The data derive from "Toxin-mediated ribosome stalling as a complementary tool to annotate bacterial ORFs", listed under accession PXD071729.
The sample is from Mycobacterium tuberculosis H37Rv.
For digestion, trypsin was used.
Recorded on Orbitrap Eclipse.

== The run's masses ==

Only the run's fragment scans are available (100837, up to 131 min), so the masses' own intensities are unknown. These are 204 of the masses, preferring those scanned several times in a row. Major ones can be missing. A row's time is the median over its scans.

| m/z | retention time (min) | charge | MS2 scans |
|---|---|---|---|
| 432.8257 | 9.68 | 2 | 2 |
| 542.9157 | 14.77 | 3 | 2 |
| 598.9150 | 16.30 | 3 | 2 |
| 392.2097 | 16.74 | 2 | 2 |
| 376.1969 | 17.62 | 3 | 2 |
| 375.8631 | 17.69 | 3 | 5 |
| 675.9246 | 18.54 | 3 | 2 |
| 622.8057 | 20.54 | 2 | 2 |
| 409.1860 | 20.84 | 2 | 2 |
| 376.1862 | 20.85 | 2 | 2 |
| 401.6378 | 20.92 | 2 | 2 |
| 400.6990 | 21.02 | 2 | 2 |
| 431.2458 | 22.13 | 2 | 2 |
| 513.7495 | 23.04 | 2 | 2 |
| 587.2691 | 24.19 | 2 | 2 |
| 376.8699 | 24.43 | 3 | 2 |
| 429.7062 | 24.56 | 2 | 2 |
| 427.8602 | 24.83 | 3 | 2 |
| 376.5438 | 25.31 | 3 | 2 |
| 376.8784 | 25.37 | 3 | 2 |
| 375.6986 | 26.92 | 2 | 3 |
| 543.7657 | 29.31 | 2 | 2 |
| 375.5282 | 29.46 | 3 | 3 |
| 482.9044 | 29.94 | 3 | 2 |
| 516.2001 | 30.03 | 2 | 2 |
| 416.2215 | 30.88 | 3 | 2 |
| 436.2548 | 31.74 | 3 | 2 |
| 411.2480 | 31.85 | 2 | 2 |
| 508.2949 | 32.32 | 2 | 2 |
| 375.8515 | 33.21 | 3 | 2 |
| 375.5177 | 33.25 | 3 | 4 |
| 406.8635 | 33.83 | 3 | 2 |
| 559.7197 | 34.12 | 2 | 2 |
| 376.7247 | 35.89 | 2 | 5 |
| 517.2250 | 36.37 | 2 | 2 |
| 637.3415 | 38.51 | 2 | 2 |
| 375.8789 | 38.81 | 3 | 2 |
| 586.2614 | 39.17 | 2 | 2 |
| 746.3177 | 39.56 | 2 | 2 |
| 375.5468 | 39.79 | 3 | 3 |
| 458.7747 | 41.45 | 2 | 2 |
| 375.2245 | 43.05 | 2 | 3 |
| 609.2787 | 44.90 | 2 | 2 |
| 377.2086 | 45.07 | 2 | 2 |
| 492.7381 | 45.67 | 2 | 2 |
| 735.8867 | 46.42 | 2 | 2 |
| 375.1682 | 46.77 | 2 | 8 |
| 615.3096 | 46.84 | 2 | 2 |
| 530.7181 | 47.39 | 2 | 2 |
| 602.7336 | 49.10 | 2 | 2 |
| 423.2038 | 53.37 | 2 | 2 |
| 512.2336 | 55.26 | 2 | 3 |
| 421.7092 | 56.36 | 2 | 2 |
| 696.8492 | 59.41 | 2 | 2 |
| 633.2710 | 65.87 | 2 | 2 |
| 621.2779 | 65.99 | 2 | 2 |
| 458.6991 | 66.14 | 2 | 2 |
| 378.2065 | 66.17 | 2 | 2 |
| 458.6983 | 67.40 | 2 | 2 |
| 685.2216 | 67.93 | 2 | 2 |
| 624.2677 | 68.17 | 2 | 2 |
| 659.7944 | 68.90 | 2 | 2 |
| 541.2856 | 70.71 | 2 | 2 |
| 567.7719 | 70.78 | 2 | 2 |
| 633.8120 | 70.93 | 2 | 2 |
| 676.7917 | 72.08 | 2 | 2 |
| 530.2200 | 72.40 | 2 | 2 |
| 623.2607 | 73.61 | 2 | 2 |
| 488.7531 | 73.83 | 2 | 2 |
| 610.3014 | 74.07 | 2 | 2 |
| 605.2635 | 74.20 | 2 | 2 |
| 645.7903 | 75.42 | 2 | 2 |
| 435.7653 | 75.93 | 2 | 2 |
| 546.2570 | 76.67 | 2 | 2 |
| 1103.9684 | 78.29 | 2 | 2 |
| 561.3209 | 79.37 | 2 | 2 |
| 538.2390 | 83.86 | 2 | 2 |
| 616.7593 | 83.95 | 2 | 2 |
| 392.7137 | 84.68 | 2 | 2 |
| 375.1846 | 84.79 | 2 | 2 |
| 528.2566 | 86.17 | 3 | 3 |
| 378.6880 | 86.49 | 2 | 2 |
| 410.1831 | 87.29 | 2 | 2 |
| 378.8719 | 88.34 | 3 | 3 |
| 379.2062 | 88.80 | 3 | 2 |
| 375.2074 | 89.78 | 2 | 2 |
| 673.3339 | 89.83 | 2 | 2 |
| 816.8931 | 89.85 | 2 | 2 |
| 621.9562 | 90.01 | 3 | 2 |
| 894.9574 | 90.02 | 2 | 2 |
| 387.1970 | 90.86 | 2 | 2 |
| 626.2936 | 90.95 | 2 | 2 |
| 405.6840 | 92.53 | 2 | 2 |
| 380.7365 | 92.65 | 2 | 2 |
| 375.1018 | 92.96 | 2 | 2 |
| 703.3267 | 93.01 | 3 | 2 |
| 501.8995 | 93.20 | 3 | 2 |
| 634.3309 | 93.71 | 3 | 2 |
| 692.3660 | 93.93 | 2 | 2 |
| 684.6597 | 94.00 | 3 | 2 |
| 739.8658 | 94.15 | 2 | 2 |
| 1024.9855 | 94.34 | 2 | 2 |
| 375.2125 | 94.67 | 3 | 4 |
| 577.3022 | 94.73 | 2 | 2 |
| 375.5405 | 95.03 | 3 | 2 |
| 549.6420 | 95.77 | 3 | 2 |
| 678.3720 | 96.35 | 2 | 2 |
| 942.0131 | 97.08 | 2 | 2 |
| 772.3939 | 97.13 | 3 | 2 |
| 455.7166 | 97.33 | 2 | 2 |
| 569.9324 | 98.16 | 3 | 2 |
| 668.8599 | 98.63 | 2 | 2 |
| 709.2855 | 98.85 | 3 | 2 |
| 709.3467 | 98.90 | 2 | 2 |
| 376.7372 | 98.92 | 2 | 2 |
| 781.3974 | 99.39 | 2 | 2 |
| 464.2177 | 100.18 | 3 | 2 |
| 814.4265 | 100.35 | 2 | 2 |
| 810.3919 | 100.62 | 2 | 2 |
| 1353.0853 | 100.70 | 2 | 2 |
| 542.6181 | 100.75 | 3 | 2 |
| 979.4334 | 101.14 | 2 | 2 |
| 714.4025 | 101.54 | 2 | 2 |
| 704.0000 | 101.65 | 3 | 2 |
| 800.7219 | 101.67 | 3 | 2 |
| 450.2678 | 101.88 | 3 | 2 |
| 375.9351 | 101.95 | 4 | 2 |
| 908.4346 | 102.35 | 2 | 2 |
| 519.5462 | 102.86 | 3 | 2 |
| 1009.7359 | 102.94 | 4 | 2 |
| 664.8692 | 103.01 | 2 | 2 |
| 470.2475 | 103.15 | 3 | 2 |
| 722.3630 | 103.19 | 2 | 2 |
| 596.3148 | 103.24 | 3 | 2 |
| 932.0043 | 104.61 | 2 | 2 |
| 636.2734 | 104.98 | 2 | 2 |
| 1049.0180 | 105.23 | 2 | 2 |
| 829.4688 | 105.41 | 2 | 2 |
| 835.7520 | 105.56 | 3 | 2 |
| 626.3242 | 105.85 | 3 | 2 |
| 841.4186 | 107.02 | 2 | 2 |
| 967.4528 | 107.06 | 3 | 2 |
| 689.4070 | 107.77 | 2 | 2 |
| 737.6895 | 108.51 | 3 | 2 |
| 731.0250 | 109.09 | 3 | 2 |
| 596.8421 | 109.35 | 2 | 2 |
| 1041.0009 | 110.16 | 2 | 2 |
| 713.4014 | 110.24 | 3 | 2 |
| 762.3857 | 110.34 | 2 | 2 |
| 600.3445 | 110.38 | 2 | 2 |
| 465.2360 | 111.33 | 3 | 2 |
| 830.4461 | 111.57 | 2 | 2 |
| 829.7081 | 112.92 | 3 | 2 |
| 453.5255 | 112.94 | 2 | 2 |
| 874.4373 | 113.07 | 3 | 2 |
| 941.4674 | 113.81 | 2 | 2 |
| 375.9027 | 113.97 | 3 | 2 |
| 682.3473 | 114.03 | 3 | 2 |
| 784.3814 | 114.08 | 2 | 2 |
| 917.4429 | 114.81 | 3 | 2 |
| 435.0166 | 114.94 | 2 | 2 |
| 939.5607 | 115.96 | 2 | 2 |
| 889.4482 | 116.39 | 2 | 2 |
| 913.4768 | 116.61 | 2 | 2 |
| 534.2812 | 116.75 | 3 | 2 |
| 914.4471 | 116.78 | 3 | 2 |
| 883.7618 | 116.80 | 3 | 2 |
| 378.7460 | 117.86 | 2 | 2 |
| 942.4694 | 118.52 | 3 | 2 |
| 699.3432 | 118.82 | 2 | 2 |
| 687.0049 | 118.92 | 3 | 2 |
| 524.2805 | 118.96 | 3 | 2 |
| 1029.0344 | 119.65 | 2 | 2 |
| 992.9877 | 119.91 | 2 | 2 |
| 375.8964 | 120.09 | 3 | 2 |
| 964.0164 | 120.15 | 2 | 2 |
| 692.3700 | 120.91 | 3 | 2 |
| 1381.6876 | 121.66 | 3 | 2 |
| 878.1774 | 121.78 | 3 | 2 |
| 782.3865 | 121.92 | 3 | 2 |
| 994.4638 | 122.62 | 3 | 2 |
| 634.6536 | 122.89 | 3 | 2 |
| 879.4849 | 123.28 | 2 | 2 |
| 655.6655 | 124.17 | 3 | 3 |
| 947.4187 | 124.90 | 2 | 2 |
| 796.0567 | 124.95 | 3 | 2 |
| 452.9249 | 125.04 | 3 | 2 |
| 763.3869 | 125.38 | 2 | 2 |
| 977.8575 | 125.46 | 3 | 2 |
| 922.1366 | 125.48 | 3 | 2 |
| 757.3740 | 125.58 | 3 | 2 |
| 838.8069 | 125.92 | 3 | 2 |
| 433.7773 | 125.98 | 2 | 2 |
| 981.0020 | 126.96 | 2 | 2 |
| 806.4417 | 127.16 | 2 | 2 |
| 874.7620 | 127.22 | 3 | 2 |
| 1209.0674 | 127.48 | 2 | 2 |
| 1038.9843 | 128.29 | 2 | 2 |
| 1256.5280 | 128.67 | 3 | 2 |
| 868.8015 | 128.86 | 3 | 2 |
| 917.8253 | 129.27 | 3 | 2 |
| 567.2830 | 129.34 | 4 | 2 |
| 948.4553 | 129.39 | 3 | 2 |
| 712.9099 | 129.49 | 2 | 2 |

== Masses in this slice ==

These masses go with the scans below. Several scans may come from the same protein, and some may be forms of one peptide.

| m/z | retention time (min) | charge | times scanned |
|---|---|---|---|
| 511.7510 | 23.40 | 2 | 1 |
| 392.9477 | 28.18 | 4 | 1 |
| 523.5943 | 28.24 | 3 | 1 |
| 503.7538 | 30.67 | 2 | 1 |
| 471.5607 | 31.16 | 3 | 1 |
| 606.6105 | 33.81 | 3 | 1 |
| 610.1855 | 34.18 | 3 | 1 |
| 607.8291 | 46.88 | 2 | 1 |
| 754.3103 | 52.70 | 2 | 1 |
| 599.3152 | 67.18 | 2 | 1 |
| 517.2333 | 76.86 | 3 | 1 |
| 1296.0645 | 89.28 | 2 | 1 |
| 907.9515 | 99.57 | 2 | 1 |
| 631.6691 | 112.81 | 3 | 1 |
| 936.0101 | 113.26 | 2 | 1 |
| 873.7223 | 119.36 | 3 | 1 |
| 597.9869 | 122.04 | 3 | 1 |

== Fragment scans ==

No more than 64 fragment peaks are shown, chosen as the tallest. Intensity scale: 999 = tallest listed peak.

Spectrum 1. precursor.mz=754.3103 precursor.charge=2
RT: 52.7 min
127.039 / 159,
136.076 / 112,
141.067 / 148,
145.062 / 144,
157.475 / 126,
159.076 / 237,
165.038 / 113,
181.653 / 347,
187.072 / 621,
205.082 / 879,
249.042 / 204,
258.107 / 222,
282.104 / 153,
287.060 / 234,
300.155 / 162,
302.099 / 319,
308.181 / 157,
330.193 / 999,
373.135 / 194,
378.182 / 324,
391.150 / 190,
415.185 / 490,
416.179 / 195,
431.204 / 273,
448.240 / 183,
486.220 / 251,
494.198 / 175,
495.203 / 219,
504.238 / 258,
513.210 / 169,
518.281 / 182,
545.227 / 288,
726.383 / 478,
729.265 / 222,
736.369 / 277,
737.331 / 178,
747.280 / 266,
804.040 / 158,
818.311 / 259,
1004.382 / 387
Interpretation: AADSAESDAGELGEDA
Estimated probability: 0.90
Lower-ranked matches: none
Source protein: Membrane protein (A4S10_00191, A0A0E8UHZ5)
Fragment annotation:
| m/z | ion |
|---|---|
| 187.072 | y2-H2O |
| 205.082 | y2 |
| 258.107 | b3 |
| 300.155 | int(GEL) |
| 302.099 | int(GED) |
| 373.135 | y4-H2O |
| 391.150 | y4 |
| 415.185 | int(LGED) |
| 416.179 | b5 |
| 486.220 | y5-H2O |
| 504.238 | y5 |
| 545.227 | b6 |
| 729.265 | b8-H2O |
| 747.280 | b8 |
| 818.311 | b9 |
| 1004.382 | b11 |

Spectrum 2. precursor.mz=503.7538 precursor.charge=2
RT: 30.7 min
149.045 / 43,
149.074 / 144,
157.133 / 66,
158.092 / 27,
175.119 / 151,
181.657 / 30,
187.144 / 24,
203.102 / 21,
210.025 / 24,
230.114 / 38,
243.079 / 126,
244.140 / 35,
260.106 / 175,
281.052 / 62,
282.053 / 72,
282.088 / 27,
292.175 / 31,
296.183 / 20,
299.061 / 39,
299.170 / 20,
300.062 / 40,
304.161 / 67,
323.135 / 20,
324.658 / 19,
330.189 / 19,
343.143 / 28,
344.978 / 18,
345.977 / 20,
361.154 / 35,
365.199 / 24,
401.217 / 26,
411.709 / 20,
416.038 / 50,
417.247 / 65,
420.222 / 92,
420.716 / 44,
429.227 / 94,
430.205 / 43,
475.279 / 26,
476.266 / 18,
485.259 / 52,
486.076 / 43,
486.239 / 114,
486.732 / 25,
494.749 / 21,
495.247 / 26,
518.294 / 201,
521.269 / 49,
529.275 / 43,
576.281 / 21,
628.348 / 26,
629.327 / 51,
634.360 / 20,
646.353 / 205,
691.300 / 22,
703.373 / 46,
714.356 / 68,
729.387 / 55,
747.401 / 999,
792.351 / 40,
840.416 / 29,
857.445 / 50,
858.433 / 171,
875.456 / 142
Interpretation: MQTQTIER
Estimated probability: 0.99
Lower-ranked matches: none
Source protein: DUF3039 domain-containing protein (Rv2708c, I6X562)
Fragment annotation:
| m/z | ion |
|---|---|
| 158.092 | y1-NH3 |
| 175.119 | y1 |
| 230.114 | int(QT) |
| 243.079 | b2-NH3 |
| 260.106 | b2 |
| 304.161 | y2 |
| 343.143 | b3-H2O |
| 361.154 | b3 |
| 365.199 | y6-H2O(2+) |
| 417.247 | y3 |
| 429.227 | y7-H2O(2+) |
| 494.749 | precursor-H2O(2+) |
| 495.247 | precursor-H2O(2+) iso1 |
| 518.294 | y4 |
| 628.348 | y5-H2O |
| 629.327 | y5-NH3 |
| 646.353 | y5 |
| 729.387 | y6-H2O |
| 747.401 | y6 |
| 857.445 | y7-H2O |
| 858.433 | y7-NH3 |
| 875.456 | y7 |

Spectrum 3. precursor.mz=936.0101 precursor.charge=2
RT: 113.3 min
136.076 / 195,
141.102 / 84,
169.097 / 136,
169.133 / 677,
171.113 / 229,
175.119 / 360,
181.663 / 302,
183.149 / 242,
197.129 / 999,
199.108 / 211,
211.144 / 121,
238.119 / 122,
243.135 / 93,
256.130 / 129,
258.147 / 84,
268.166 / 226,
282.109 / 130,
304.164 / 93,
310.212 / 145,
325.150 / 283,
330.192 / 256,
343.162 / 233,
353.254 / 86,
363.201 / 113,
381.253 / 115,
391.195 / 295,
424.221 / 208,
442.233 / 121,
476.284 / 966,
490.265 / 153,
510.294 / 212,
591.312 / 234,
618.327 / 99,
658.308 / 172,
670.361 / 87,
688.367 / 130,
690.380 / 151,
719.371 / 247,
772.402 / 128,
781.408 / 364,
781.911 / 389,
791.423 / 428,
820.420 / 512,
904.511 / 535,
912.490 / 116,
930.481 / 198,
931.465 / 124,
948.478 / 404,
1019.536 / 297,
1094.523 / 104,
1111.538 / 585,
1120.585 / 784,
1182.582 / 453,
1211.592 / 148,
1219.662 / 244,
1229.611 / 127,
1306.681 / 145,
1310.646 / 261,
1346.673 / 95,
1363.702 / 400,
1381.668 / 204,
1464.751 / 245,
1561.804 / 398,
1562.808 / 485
Interpretation: VPIPTGSVTDLTVDLSTR
Estimated probability: 0.99
Lower-ranked matches: none
Source protein: Glyceraldehyde-3-phosphate dehydrogenase (gap, P9WN83)
Fragment annotation:
| m/z | ion |
|---|---|
| 169.133 | a2 |
| 175.119 | y1 |
| 183.149 | int(PI-CO) |
| 197.129 | b2 |
| 199.108 | int(PT) |
| 211.144 | int(PI) |
| 238.119 | int(PTG-H2O) |
| 256.130 | int(PTG) |
| 310.212 | b3 |
| 343.162 | int(PTGS) |
| 363.201 | y3 |
| 442.233 | int(PTGSV) |
| 476.284 | y4 |
| 591.312 | y5 |
| 690.380 | y6 |
| 772.402 | y15-H2O(2+) |
| 781.408 | y15(2+) |
| 781.911 | y15(2+) iso1 |
| 791.423 | y7 |
| 904.511 | y8 |
| 1019.536 | y9 |
| 1120.585 | y10 |
| 1219.662 | y11 |
| 1306.681 | y12 |
| 1346.673 | y13-NH3 |
| 1363.702 | y13 |
| 1464.751 | y14 |
| 1561.804 | y15 |
| 1562.808 | y15 iso1 |
Probably mixed in: LGSYPAVLEPDSVVAQAYQTTQVSER, charge 3, m/z 936.81; its peaks: b2 171.113, b3 258.147, y2 304.164, y3 391.195, y4 490.265, b7 688.367, y6 719.371, y7 820.420, y8 948.478, y9 1111.538, y10 1182.582, b12 1229.611, y12 1381.668

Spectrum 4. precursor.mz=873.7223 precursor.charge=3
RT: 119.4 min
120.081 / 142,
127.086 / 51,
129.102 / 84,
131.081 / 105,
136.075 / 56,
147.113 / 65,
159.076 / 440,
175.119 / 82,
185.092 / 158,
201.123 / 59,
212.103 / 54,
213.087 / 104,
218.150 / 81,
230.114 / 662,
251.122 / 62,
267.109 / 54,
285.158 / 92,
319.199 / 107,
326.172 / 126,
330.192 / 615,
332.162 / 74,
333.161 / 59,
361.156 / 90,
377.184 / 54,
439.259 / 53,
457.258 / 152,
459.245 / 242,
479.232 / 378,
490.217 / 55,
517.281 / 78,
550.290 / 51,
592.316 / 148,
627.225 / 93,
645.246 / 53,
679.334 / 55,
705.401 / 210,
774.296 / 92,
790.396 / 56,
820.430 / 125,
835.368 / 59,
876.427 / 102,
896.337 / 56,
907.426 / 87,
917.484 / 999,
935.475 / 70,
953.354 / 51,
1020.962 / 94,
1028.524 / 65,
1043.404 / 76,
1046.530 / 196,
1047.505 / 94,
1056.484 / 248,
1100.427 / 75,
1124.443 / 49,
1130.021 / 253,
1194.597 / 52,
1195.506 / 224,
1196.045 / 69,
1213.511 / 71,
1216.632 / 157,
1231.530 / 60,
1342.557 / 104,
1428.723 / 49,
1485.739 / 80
Interpretation: TGAMFAC[+57.0215]EHEGPDGLEPDLIC[+57.0215]TAK
Estimated probability: 0.99
Lower-ranked matches: none
Source protein: 4-aminobutyrate aminotransferase (gabT, P9WQ79)
Fragment annotation:
| m/z | ion |
|---|---|
| 120.081 | immonium F |
| 129.102 | y1-H2O |
| 131.081 | a2 |
| 147.113 | y1 |
| 159.076 | b2 |
| 185.092 | int(PD-CO) |
| 201.123 | y2-NH3 |
| 212.103 | b3-H2O |
| 213.087 | int(PD) |
| 218.150 | y2 |
| 230.114 | b3 |
| 267.109 | int(EH) |
| 319.199 | y3 |
| 326.172 | int(PDL) |
| 333.161 | a4 |
| 361.156 | b4 |
| 439.259 | int(PDLI) |
| 459.245 | y8(2+) |
| 479.232 | y4 |
| 490.217 | b5-H2O |
| 592.316 | y5 |
| 705.401 | y6 |
| 820.430 | y7 |
| 876.427 | y16(2+) |
| 917.484 | y8 |
| 1020.962 | y18(2+) |
| 1028.524 | y9-H2O |
| 1046.530 | y9 |
| 1056.484 | y19(2+) |
| 1130.021 | y20(2+) |
| 1216.632 | y11 |
| 1428.723 | y13 |
| 1485.739 | y14 |

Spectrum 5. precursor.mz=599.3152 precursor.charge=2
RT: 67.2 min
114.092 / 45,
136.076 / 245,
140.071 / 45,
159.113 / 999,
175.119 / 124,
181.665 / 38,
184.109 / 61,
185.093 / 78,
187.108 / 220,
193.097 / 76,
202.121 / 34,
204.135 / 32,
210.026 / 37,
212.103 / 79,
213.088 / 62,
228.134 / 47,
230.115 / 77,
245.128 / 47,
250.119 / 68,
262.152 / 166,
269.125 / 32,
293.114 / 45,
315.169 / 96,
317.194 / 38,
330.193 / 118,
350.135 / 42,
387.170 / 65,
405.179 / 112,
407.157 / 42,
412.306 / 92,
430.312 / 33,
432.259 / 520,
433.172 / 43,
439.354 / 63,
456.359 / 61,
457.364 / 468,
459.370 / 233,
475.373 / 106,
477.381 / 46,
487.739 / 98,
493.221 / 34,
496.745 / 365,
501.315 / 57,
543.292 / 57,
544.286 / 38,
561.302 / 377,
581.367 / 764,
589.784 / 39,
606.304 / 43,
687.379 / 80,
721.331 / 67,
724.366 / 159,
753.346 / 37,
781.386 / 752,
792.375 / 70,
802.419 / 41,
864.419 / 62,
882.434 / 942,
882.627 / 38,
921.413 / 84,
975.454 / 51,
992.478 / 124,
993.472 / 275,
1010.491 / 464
Interpretation: [-17.0265]-QLATNGELAAAR
Estimated probability: 0.55
Lower-ranked matches: none
Source protein: 4-aminobutyrate aminotransferase (gabT, P9WQ79), if the peptide is right
Fragment annotation:
| m/z | ion |
|---|---|
| 175.119 | y1 |
| 317.194 | y3 |
| 501.315 | y5 |
| 687.379 | y7 |
| 792.375 | b8-H2O |
| 864.419 | b9-NH3 |
Probably mixed in: SVQTGYEGLSR, charge 2, m/z 598.80; its peaks: b2 187.108, y2 262.152, b3 315.169, y4 432.259, y5 561.302, y6 724.366, y7 781.386, y8 882.434, y9 1010.491

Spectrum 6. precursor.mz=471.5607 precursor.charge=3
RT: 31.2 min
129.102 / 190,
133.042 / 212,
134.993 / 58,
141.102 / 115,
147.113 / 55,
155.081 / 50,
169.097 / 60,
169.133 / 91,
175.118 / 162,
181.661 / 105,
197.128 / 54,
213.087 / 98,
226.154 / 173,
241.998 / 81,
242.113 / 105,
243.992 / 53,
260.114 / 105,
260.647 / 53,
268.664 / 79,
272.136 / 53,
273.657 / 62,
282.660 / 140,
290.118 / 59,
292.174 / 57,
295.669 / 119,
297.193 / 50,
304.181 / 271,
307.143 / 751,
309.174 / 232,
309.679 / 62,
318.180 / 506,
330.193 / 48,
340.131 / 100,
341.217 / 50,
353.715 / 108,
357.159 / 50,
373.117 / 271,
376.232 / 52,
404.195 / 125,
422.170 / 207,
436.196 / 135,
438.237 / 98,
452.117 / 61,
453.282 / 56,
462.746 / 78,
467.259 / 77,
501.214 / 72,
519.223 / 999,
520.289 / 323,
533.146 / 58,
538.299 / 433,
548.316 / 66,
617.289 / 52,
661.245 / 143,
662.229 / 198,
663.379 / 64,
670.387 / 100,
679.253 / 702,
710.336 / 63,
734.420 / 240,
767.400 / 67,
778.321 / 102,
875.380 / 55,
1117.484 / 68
Interpretation: APKPGSPVC[+57.0215]PDC[+57.0215]K
Estimated probability: 0.99
Lower-ranked matches: none
Source protein: DUF3039 domain-containing protein (Rv2708c, I6X562)
Fragment annotation:
| m/z | ion |
|---|---|
| 129.102 | y1-H2O |
| 133.042 | immonium C(cam) |
| 141.102 | a2 |
| 147.113 | y1 |
| 155.081 | int(PG) |
| 169.097 | b2 |
| 169.133 | int(PV-CO) |
| 197.128 | int(PV) |
| 213.087 | int(PD) |
| 226.154 | int(PK) |
| 242.113 | int(PGS) |
| 260.114 | y4(2+) |
| 260.647 | b6-H2O(2+) |
| 290.118 | y2-NH3 |
| 297.193 | b3 |
| 307.143 | y2 |
| 309.174 | b7-H2O(2+) |
| 318.180 | b7(2+) |
| 340.131 | y5(2+) |
| 357.159 | int(PVC[+57.0215]) |
| 373.117 | int(C[+57.0215]PD) |
| 376.232 | b4-H2O |
| 422.170 | y3 |
| 438.237 | int(PGSPV) |
| 467.259 | int(PKPGS) |
| 501.214 | y4-H2O |
| 519.223 | y4 |
| 520.289 | b6-H2O |
| 533.146 | int(C[+57.0215]PDC[+57.0215]) |
| 538.299 | b6 |
| 661.245 | y5-H2O |
| 662.229 | y5-NH3 |
| 679.253 | y5 |
| 734.420 | b8 |
| 778.321 | y6 |
| 875.380 | y7 |

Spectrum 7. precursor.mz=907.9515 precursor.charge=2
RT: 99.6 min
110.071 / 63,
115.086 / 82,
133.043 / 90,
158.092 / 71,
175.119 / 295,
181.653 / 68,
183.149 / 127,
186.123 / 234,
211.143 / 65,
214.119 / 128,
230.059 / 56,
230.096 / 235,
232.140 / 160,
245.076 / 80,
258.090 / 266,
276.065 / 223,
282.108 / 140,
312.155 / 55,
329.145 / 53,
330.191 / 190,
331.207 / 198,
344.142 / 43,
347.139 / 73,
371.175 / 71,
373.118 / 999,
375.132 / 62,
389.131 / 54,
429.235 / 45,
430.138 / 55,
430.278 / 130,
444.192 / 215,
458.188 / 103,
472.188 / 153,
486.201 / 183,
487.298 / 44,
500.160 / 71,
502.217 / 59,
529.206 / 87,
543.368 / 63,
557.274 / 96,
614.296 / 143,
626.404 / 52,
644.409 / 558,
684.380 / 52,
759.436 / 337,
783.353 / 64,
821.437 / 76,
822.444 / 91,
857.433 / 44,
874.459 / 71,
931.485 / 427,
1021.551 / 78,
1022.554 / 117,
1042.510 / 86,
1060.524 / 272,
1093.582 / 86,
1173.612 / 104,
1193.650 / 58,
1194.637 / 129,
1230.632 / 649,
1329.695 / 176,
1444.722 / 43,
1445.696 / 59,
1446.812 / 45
Interpretation: LPC[+57.0215]DVGLEGDDTIVVGR
Estimated probability: 0.99
Lower-ranked matches: none
Source protein: Glyceraldehyde-3-phosphate dehydrogenase (gap, P9WN83)
Fragment annotation:
| m/z | ion |
|---|---|
| 133.043 | immonium C(cam) |
| 158.092 | y1-NH3 |
| 175.119 | y1 |
| 183.149 | a2 |
| 211.143 | b2 |
| 230.096 | int(PC[+57.0215]-CO) |
| 232.140 | y2 |
| 258.090 | int(PC[+57.0215]) |
| 276.065 | int(C[+57.0215]D) |
| 331.207 | y3 |
| 371.175 | b3 |
| 373.118 | int(PC[+57.0215]D) |
| 375.132 | int(C[+57.0215]DV) |
| 389.131 | int(GDDT) |
| 429.235 | int(DTIV) |
| 430.278 | y4 |
| 472.188 | int(PC[+57.0215]DV) |
| 486.201 | b4 |
| 529.206 | int(PC[+57.0215]DVG) |
| 543.368 | y5 |
| 626.404 | y6-H2O |
| 644.409 | y6 |
| 759.436 | y7 |
| 857.433 | y8-NH3 |
| 874.459 | y8 |
| 931.485 | y9 |
| 1042.510 | y10-H2O |
| 1060.524 | y10 |
| 1173.612 | y11 |
| 1230.632 | y12 |
| 1329.695 | y13 |
| 1444.722 | y14 |

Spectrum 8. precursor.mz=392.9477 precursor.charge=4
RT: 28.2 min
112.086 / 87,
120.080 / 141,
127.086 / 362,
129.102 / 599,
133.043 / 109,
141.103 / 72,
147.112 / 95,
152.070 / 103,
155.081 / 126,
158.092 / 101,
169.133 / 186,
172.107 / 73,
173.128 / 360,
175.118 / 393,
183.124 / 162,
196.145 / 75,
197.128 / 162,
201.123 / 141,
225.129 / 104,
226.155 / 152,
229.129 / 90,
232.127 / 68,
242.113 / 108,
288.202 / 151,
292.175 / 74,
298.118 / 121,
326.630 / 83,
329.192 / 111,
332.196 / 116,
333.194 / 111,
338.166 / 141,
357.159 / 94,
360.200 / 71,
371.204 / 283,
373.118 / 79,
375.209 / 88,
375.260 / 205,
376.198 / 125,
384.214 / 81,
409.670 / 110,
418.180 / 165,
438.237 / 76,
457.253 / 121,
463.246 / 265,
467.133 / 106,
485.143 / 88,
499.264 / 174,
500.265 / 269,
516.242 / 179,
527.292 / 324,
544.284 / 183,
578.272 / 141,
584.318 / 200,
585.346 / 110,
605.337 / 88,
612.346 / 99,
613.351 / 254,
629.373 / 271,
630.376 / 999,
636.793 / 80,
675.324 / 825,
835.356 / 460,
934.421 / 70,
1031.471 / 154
Compared with scan 6, the neutral mass is about 156.10 Da heavier. Shifted by that mass, divided by the ion's charge: scan 6's y2 to 463.246 (y3 here), y3 to 578.272 (y4 here), y4 to 675.324 (y5 here), y4(2+) to 338.166 (y5(2+) here), y5 to 835.356 (y6 here).
Interpretation: APKPGSPVC[+57.0215]PDC[+57.0215]KR
Estimated probability: 0.99
Lower-ranked matches: none
Source protein: DUF3039 domain-containing protein (Rv2708c, I6X562)
Fragment annotation:
| m/z | ion |
|---|---|
| 112.086 | immonium R-NH3 |
| 133.043 | immonium C(cam) |
| 141.103 | a2 |
| 158.092 | y1-NH3 |
| 175.118 | y1 |
| 232.127 | y3(2+) |
| 242.113 | int(PGS) |
| 338.166 | y5(2+) |
| 357.159 | int(PVC[+57.0215]) |
| 373.118 | int(C[+57.0215]PD) |
| 409.670 | y6-NH3(2+) |
| 418.180 | y6(2+) |
| 438.237 | int(PGSPV) |
| 463.246 | y3 |
| 516.242 | y8(2+) |
| 578.272 | y4 |
| 636.793 | y11(2+) |
| 675.324 | y5 |
| 835.356 | y6 |
| 934.421 | y7 |
| 1031.471 | y8 |

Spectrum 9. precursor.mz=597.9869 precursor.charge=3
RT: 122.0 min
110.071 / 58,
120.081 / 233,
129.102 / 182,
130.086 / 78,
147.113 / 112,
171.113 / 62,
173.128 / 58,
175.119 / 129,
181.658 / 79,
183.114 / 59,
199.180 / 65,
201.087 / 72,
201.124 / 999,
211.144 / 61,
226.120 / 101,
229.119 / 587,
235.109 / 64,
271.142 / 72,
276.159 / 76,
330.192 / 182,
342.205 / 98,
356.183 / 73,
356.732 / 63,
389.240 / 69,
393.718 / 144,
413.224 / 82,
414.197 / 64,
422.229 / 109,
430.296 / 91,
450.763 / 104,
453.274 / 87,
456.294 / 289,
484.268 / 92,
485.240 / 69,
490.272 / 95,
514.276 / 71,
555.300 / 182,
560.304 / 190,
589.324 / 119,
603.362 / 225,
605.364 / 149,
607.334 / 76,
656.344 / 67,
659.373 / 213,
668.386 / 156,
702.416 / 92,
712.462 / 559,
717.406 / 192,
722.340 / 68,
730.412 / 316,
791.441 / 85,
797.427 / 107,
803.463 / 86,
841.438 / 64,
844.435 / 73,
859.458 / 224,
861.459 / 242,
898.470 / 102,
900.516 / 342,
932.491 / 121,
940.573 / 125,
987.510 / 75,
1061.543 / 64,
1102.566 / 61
Interpretation: RSVLFNSGAEAVENAVK selected as M+1
Estimated probability: 0.99
Lower-ranked matches: none
Source protein: 4-aminobutyrate aminotransferase (gabT, P9WQ79)
Fragment annotation:
| m/z | ion |
|---|---|
| 120.081 | immonium F |
| 129.102 | y1-H2O |
| 130.086 | y1-NH3 |
| 147.113 | y1 |
| 330.192 | y6(2+) |
| 393.718 | b7-H2O(2+) |
| 414.197 | int(AVEN) |
| 422.229 | b8-H2O(2+) |
| 456.294 | b4 |
| 560.304 | y5 |
| 603.362 | b5 |
| 659.373 | y6 |
| 717.406 | b6 |
| 730.412 | y7 |
| 841.438 | y8-H2O |
| 844.435 | b8-NH3 |
| 859.458 | y8 |
| 861.459 | b8 |
| 932.491 | b9 |
| 987.510 | y10 |
| 1061.543 | b10 |

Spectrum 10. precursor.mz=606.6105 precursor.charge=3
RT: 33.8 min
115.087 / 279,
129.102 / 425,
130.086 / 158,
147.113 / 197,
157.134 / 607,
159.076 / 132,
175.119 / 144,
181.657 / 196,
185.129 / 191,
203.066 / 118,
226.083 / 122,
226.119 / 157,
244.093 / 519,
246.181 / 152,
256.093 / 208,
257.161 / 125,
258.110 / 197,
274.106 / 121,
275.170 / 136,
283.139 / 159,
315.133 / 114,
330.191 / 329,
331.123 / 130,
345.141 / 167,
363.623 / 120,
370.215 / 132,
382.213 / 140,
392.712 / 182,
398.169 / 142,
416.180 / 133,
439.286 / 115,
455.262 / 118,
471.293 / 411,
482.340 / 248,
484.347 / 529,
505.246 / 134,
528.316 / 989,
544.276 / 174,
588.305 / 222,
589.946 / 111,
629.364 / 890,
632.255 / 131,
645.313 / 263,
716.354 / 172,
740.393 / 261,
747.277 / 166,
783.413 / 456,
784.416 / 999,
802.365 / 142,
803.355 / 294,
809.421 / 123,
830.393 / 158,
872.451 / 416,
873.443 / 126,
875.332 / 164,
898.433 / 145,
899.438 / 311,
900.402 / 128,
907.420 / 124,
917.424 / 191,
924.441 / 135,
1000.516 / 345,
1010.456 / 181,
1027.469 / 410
Interpretation: AADSAESDAGADQTGPQVK
Estimated probability: 0.99
Lower-ranked matches: none
Source protein: Membrane protein (A4S10_00191, A0A0E8UHZ5)
Fragment annotation:
| m/z | ion |
|---|---|
| 115.087 | a2 |
| 129.102 | y1-H2O |
| 130.086 | y1-NH3 |
| 147.113 | y1 |
| 244.093 | int(DAG) |
| 246.181 | y2 |
| 256.093 | int(ADS-H2O) |
| 258.110 | b3 |
| 274.106 | int(ADS) |
| 283.139 | int(GPQ) |
| 315.133 | int(ADQ) |
| 331.123 | int(SDAG) |
| 345.141 | b4 |
| 370.215 | y7-H2O(2+) |
| 382.213 | int(GPQV) |
| 398.169 | b5-H2O |
| 416.180 | b5 |
| 471.293 | y4 |
| 528.316 | y5 |
| 629.364 | y6 |
| 632.255 | b7 |
| 740.393 | y7-NH3 |
| 747.277 | b8 |
| 872.451 | y8 |
| 875.332 | b10 |
| 1000.516 | y10 |
Probably mixed in: SKGEAGTGDVSNATTHMR, charge 3, m/z 606.95; its peaks: y1 175.119, y5 645.313, y6 716.354, b9 803.355, y7 830.393, y8 917.424

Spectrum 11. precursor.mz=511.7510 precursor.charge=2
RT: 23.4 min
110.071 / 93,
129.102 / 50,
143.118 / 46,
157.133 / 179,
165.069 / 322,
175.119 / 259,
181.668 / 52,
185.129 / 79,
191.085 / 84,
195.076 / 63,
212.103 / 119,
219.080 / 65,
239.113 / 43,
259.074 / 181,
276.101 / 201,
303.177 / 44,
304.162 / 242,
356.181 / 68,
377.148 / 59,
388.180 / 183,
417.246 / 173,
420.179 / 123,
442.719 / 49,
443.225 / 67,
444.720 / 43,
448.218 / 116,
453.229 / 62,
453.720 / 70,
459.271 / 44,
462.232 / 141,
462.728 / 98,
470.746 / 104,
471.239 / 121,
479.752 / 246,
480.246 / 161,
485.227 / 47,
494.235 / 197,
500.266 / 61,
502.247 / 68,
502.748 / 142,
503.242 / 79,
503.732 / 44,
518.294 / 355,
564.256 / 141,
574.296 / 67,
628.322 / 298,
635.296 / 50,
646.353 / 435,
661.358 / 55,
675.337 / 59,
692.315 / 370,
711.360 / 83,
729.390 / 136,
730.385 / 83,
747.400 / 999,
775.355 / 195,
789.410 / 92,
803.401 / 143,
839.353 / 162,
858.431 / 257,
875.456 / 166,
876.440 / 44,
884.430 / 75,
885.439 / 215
Compared with scan 2, the neutral mass is about 15.99 Da heavier. The peaks in common include that scan's y1, y2, y3, y4, y5, y6 and y7. Shifted by that mass: that scan's b2 to 276.101, b3 to 377.148.
Interpretation: M[+15.9949]QTQTIER
Estimated probability: 0.99
Lower-ranked matches: none
Source protein: DUF3039 domain-containing protein (Rv2708c, I6X562)
Fragment annotation:
| m/z | ion |
|---|---|
| 175.119 | y1 |
| 212.103 | b2-CH4SO |
| 259.074 | b2-NH3 |
| 276.101 | b2 |
| 304.162 | y2 |
| 377.148 | b3 |
| 417.246 | y3 |
| 479.752 | precursor-CH4SO(2+) |
| 502.748 | precursor-H2O(2+) |
| 503.242 | precursor-NH3(2+) |
| 518.294 | y4 |
| 646.353 | y5 |
| 729.390 | y6-H2O |
| 747.400 | y6 |
| 858.431 | y7-NH3 |
| 875.456 | y7 |

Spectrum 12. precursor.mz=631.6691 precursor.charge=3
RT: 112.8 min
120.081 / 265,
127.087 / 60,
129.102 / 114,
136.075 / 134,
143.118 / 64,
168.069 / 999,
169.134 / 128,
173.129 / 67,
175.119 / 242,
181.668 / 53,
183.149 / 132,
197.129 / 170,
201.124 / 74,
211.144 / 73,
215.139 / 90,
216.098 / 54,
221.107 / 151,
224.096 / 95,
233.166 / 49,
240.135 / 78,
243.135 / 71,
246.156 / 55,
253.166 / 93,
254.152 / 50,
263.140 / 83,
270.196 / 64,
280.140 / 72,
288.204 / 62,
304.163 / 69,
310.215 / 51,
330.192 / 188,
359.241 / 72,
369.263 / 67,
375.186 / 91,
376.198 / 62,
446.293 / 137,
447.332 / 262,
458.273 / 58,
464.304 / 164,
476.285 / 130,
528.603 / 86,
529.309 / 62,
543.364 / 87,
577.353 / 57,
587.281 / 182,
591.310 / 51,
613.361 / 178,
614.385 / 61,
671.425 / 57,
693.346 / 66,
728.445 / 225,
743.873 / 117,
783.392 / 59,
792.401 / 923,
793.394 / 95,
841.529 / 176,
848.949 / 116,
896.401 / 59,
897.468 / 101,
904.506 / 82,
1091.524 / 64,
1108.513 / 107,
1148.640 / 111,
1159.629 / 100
Against scan 3, this peptide measures about 21.98 Da heavier. The peaks in common include scan 3's b2, b3, y1, y4, y5 and y8. Shifted by that mass, divided by the ion's charge: scan 3's y15(2+) to 792.401.
Interpretation: VPIPTGSVTDLTVDLSTR + a sodium ion in place of a proton (+21.982 Da) (site open)
Estimated probability: 0.90
Lower-ranked matches: none
Source protein: Glyceraldehyde-3-phosphate dehydrogenase (gap, P9WN83)
Fragment annotation:
| m/z | ion |
|---|---|
| 169.134 | a2 |
| 175.119 | y1 |
| 197.129 | b2 |
| 310.215 | b3 |
| 458.273 | y4-H2O |
| 476.285 | y4 |
| 528.603 | y15(3+) |
| 591.310 | y5 |
| 693.346 | y13(2+) |
| 743.873 | y14(2+) |
| 783.392 | y15-H2O(2+) |
| 792.401 | y15(2+) |
| 848.949 | y16(2+) |
| 897.468 | y17(2+) |
| 904.506 | y8 |

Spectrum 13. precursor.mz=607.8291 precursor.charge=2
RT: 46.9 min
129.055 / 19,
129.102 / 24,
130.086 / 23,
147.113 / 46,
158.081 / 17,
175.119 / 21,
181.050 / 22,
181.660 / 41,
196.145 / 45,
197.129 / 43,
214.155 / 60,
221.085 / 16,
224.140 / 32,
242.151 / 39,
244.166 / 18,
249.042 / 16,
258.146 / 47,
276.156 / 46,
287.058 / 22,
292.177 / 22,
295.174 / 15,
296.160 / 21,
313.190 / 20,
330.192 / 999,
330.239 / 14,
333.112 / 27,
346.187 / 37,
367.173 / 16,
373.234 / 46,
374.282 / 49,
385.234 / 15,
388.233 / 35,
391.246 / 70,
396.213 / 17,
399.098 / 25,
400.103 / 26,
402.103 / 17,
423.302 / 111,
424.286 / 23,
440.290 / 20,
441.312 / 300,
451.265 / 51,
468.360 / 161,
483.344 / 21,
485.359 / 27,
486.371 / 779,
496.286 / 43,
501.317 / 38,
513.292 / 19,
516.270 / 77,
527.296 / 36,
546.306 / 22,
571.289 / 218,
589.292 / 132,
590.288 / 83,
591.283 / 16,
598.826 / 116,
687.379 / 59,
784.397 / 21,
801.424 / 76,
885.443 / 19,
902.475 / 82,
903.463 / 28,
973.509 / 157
Interpretation: QLATNGELAAAR
Estimated probability: 0.99
Lower-ranked matches: none
Source protein: 4-aminobutyrate aminotransferase (gabT, P9WQ79)
Fragment annotation:
| m/z | ion |
|---|---|
| 175.119 | y1 |
| 214.155 | a2 |
| 224.140 | b2-H2O |
| 242.151 | b2 |
| 295.174 | b3-H2O |
| 296.160 | b3-NH3 |
| 313.190 | b3 |
| 388.233 | y4 |
| 501.317 | y5 |
| 598.826 | precursor-H2O(2+) |
| 687.379 | y7 |
| 784.397 | y8-NH3 |
| 801.424 | y8 |
| 885.443 | y9-NH3 |
| 902.475 | y9 |
| 973.509 | y10 |

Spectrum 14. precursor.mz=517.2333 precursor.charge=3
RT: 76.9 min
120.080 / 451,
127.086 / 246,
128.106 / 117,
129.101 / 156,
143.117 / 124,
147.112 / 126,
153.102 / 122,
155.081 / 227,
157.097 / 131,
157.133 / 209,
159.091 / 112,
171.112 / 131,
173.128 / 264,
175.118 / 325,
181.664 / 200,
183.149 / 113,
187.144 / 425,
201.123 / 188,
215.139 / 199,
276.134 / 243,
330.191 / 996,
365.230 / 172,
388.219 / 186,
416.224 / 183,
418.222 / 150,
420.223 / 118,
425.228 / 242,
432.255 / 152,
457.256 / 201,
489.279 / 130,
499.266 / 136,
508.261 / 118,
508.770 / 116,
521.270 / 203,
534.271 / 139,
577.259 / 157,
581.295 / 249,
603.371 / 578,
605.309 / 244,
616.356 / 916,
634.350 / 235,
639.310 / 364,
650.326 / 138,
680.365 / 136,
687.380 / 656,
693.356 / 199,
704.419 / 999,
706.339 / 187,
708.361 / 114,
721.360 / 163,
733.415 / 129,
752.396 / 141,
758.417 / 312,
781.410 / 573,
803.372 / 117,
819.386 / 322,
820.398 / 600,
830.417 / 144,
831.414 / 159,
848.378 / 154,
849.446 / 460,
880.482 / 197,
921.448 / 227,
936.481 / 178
Interpretation: VSNTDSDAHEVGYR
Estimated probability: 0.60
Lower-ranked matches: none
Source protein: Membrane protein (A4S10_00191, A0A0E8UHZ5), if the peptide is right
Fragment annotation:
| m/z | ion |
|---|---|
| 175.118 | y1 |
| 605.309 | y5-H2O |
| 831.414 | y7 |
Probably mixed in: GPVTVYGVDK, charge 2, m/z 517.78; its peaks: y1 147.112, b2 155.081, y5 581.295, y6 680.365, y7 781.410, y8 880.482

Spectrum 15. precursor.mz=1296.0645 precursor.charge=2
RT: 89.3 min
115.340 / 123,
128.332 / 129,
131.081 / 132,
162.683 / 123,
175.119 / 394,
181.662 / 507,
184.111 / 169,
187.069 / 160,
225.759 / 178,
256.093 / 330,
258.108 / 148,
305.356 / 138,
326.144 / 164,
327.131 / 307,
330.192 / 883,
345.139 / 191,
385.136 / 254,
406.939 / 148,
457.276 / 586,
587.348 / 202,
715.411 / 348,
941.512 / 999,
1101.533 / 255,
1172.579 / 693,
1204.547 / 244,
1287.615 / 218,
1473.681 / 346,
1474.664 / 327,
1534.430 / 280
Interpretation: AADSAESDAGELGEDAC[+57.0215]PEQALVER selected as M+1
Estimated probability: 0.90
Lower-ranked matches: none
Source protein: Membrane protein (A4S10_00191, A0A0E8UHZ5)
Fragment annotation:
| m/z | ion |
|---|---|
| 175.119 | y1 |
| 258.108 | b3 |
| 327.131 | b4-H2O |
| 345.139 | b4 |
| 587.348 | y5 |
| 715.411 | y6 |
| 941.512 | y8 |
| 1101.533 | y9 |
| 1172.579 | y10 |
| 1287.615 | y11 |
| 1473.681 | y13 |

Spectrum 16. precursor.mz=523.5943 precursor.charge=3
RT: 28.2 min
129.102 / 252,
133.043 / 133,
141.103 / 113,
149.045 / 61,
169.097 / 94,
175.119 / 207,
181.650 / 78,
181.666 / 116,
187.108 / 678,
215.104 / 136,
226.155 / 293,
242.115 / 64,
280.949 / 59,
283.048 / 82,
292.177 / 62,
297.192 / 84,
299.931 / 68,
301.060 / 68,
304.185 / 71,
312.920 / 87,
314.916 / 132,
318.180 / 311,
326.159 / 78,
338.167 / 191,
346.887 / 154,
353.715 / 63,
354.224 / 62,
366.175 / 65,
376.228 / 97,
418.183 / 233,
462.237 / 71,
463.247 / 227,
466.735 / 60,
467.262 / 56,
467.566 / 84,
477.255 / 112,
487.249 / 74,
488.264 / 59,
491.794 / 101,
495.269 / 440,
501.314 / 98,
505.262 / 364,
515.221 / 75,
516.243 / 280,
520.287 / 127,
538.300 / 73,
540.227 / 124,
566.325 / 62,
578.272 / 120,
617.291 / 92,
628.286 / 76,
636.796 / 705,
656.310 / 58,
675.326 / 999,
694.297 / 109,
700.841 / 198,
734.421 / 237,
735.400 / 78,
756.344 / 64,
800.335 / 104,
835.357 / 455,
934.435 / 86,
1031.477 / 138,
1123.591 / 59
The same neutral mass as scan 8, in a different charge state and at about the same time. Recurring here: scan 8's y4, y5, y5(2+), y6, y6(2+), y8, y8(2+) and y11(2+).
Interpretation: APKPGSPVC[+57.0215]PDC[+57.0215]KR
Estimated probability: 0.99
Lower-ranked matches: none
Source protein: DUF3039 domain-containing protein (Rv2708c, I6X562)
Fragment annotation:
| m/z | ion |
|---|---|
| 133.043 | immonium C(cam) |
| 141.103 | a2 |
| 169.097 | b2 |
| 175.119 | y1 |
| 226.155 | int(PK) |
| 242.115 | int(PGS) |
| 297.192 | b3 |
| 318.180 | b7(2+) |
| 338.167 | y5(2+) |
| 418.183 | y6(2+) |
| 463.247 | y3 |
| 467.262 | int(PKPGS) |
| 467.566 | y12(3+) |
| 487.249 | b10-H2O(2+) |
| 516.243 | y8(2+) |
| 520.287 | b6-H2O |
| 538.300 | b6 |
| 578.272 | y4 |
| 628.286 | y11-NH3(2+) |
| 636.796 | y11(2+) |
| 675.326 | y5 |
| 700.841 | y12(2+) |
| 734.421 | b8 |
| 835.357 | y6 |
| 1031.477 | y8 |

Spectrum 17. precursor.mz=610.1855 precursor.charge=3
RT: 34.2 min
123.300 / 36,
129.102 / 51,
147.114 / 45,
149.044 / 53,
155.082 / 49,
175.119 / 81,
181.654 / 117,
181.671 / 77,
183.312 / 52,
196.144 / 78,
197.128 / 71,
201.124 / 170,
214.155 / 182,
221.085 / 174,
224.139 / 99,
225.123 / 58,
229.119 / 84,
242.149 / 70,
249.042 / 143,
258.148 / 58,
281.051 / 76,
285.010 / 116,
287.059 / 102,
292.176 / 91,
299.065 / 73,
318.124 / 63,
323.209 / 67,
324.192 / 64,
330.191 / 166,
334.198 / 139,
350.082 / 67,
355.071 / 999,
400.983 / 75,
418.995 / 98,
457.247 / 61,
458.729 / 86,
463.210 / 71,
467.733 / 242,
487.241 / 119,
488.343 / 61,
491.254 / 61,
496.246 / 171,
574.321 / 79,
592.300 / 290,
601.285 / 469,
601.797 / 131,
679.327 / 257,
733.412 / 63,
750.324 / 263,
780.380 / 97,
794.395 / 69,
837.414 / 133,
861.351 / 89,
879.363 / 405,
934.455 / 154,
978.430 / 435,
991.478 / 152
Interpretation: no peptide assigned

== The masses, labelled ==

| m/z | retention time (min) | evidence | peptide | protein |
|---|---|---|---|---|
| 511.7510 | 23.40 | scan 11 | M[+15.9949]QTQTIER | DUF3039 domain-containing protein (I6X562) |
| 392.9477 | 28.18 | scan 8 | APKPGSPVC[+57.0215]PDC[+57.0215]KR | DUF3039 domain-containing protein (I6X562) |
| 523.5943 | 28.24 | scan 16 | APKPGSPVC[+57.0215]PDC[+57.0215]KR | DUF3039 domain-containing protein (I6X562) |
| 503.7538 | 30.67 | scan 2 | MQTQTIER | DUF3039 domain-containing protein (I6X562) |
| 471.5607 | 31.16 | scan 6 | APKPGSPVC[+57.0215]PDC[+57.0215]K | DUF3039 domain-containing protein (I6X562) |
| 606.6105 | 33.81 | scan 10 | AADSAESDAGADQTGPQVK | Membrane protein (A0A0E8UHZ5) |
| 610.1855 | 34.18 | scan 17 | not assigned | - |
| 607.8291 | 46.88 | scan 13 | QLATNGELAAAR | gabT |
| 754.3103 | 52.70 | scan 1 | AADSAESDAGELGEDA | Membrane protein (A0A0E8UHZ5) |
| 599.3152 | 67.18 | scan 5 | [-17.0265]-QLATNGELAAAR (uncertain) | gabT, if the peptide is right |
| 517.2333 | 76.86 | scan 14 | VSNTDSDAHEVGYR (uncertain) | Membrane protein (A0A0E8UHZ5), if the peptide is right |
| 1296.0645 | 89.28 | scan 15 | AADSAESDAGELGEDAC[+57.0215]PEQALVER selected as M+1 | Membrane protein (A0A0E8UHZ5) |
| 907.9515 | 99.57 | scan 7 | LPC[+57.0215]DVGLEGDDTIVVGR | gap |
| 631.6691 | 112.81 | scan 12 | VPIPTGSVTDLTVDLSTR with a sodium ion in place of a proton (+21.982 Da); the site is not settled | gap |
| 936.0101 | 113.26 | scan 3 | VPIPTGSVTDLTVDLSTR | gap |
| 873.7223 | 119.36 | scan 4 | TGAMFAC[+57.0215]EHEGPDGLEPDLIC[+57.0215]TAK | gabT |
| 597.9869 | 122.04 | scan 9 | RSVLFNSGAEAVENAVK selected as M+1 | gabT |

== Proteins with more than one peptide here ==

- Scans 1, 10 and 15: 3 peptides of Membrane protein (A4S10_00191, A0A0E8UHZ5). These scans cover residues 25-68 of its 235 residues. Scan 14 may belong here too.
- Scans 2, 6, 8, 11 and 16: 3 peptides of DUF3039 domain-containing protein (Rv2708c, I6X562). These scans cover residues 4-11 and 61-74 of its 82 residues.
- Scans 3, 7 and 12: 2 peptides of Glyceraldehyde-3-phosphate dehydrogenase (gap, P9WN83). These scans cover residues 59-75 and 240-257 of its 339 residues.
- Scans 4, 9 and 13: 3 peptides of 4-aminobutyrate aminotransferase (gabT, P9WQ79). These scans cover residues 119-135, 198-209 and 271-294 of its 449 residues. Scan 5 may belong here too.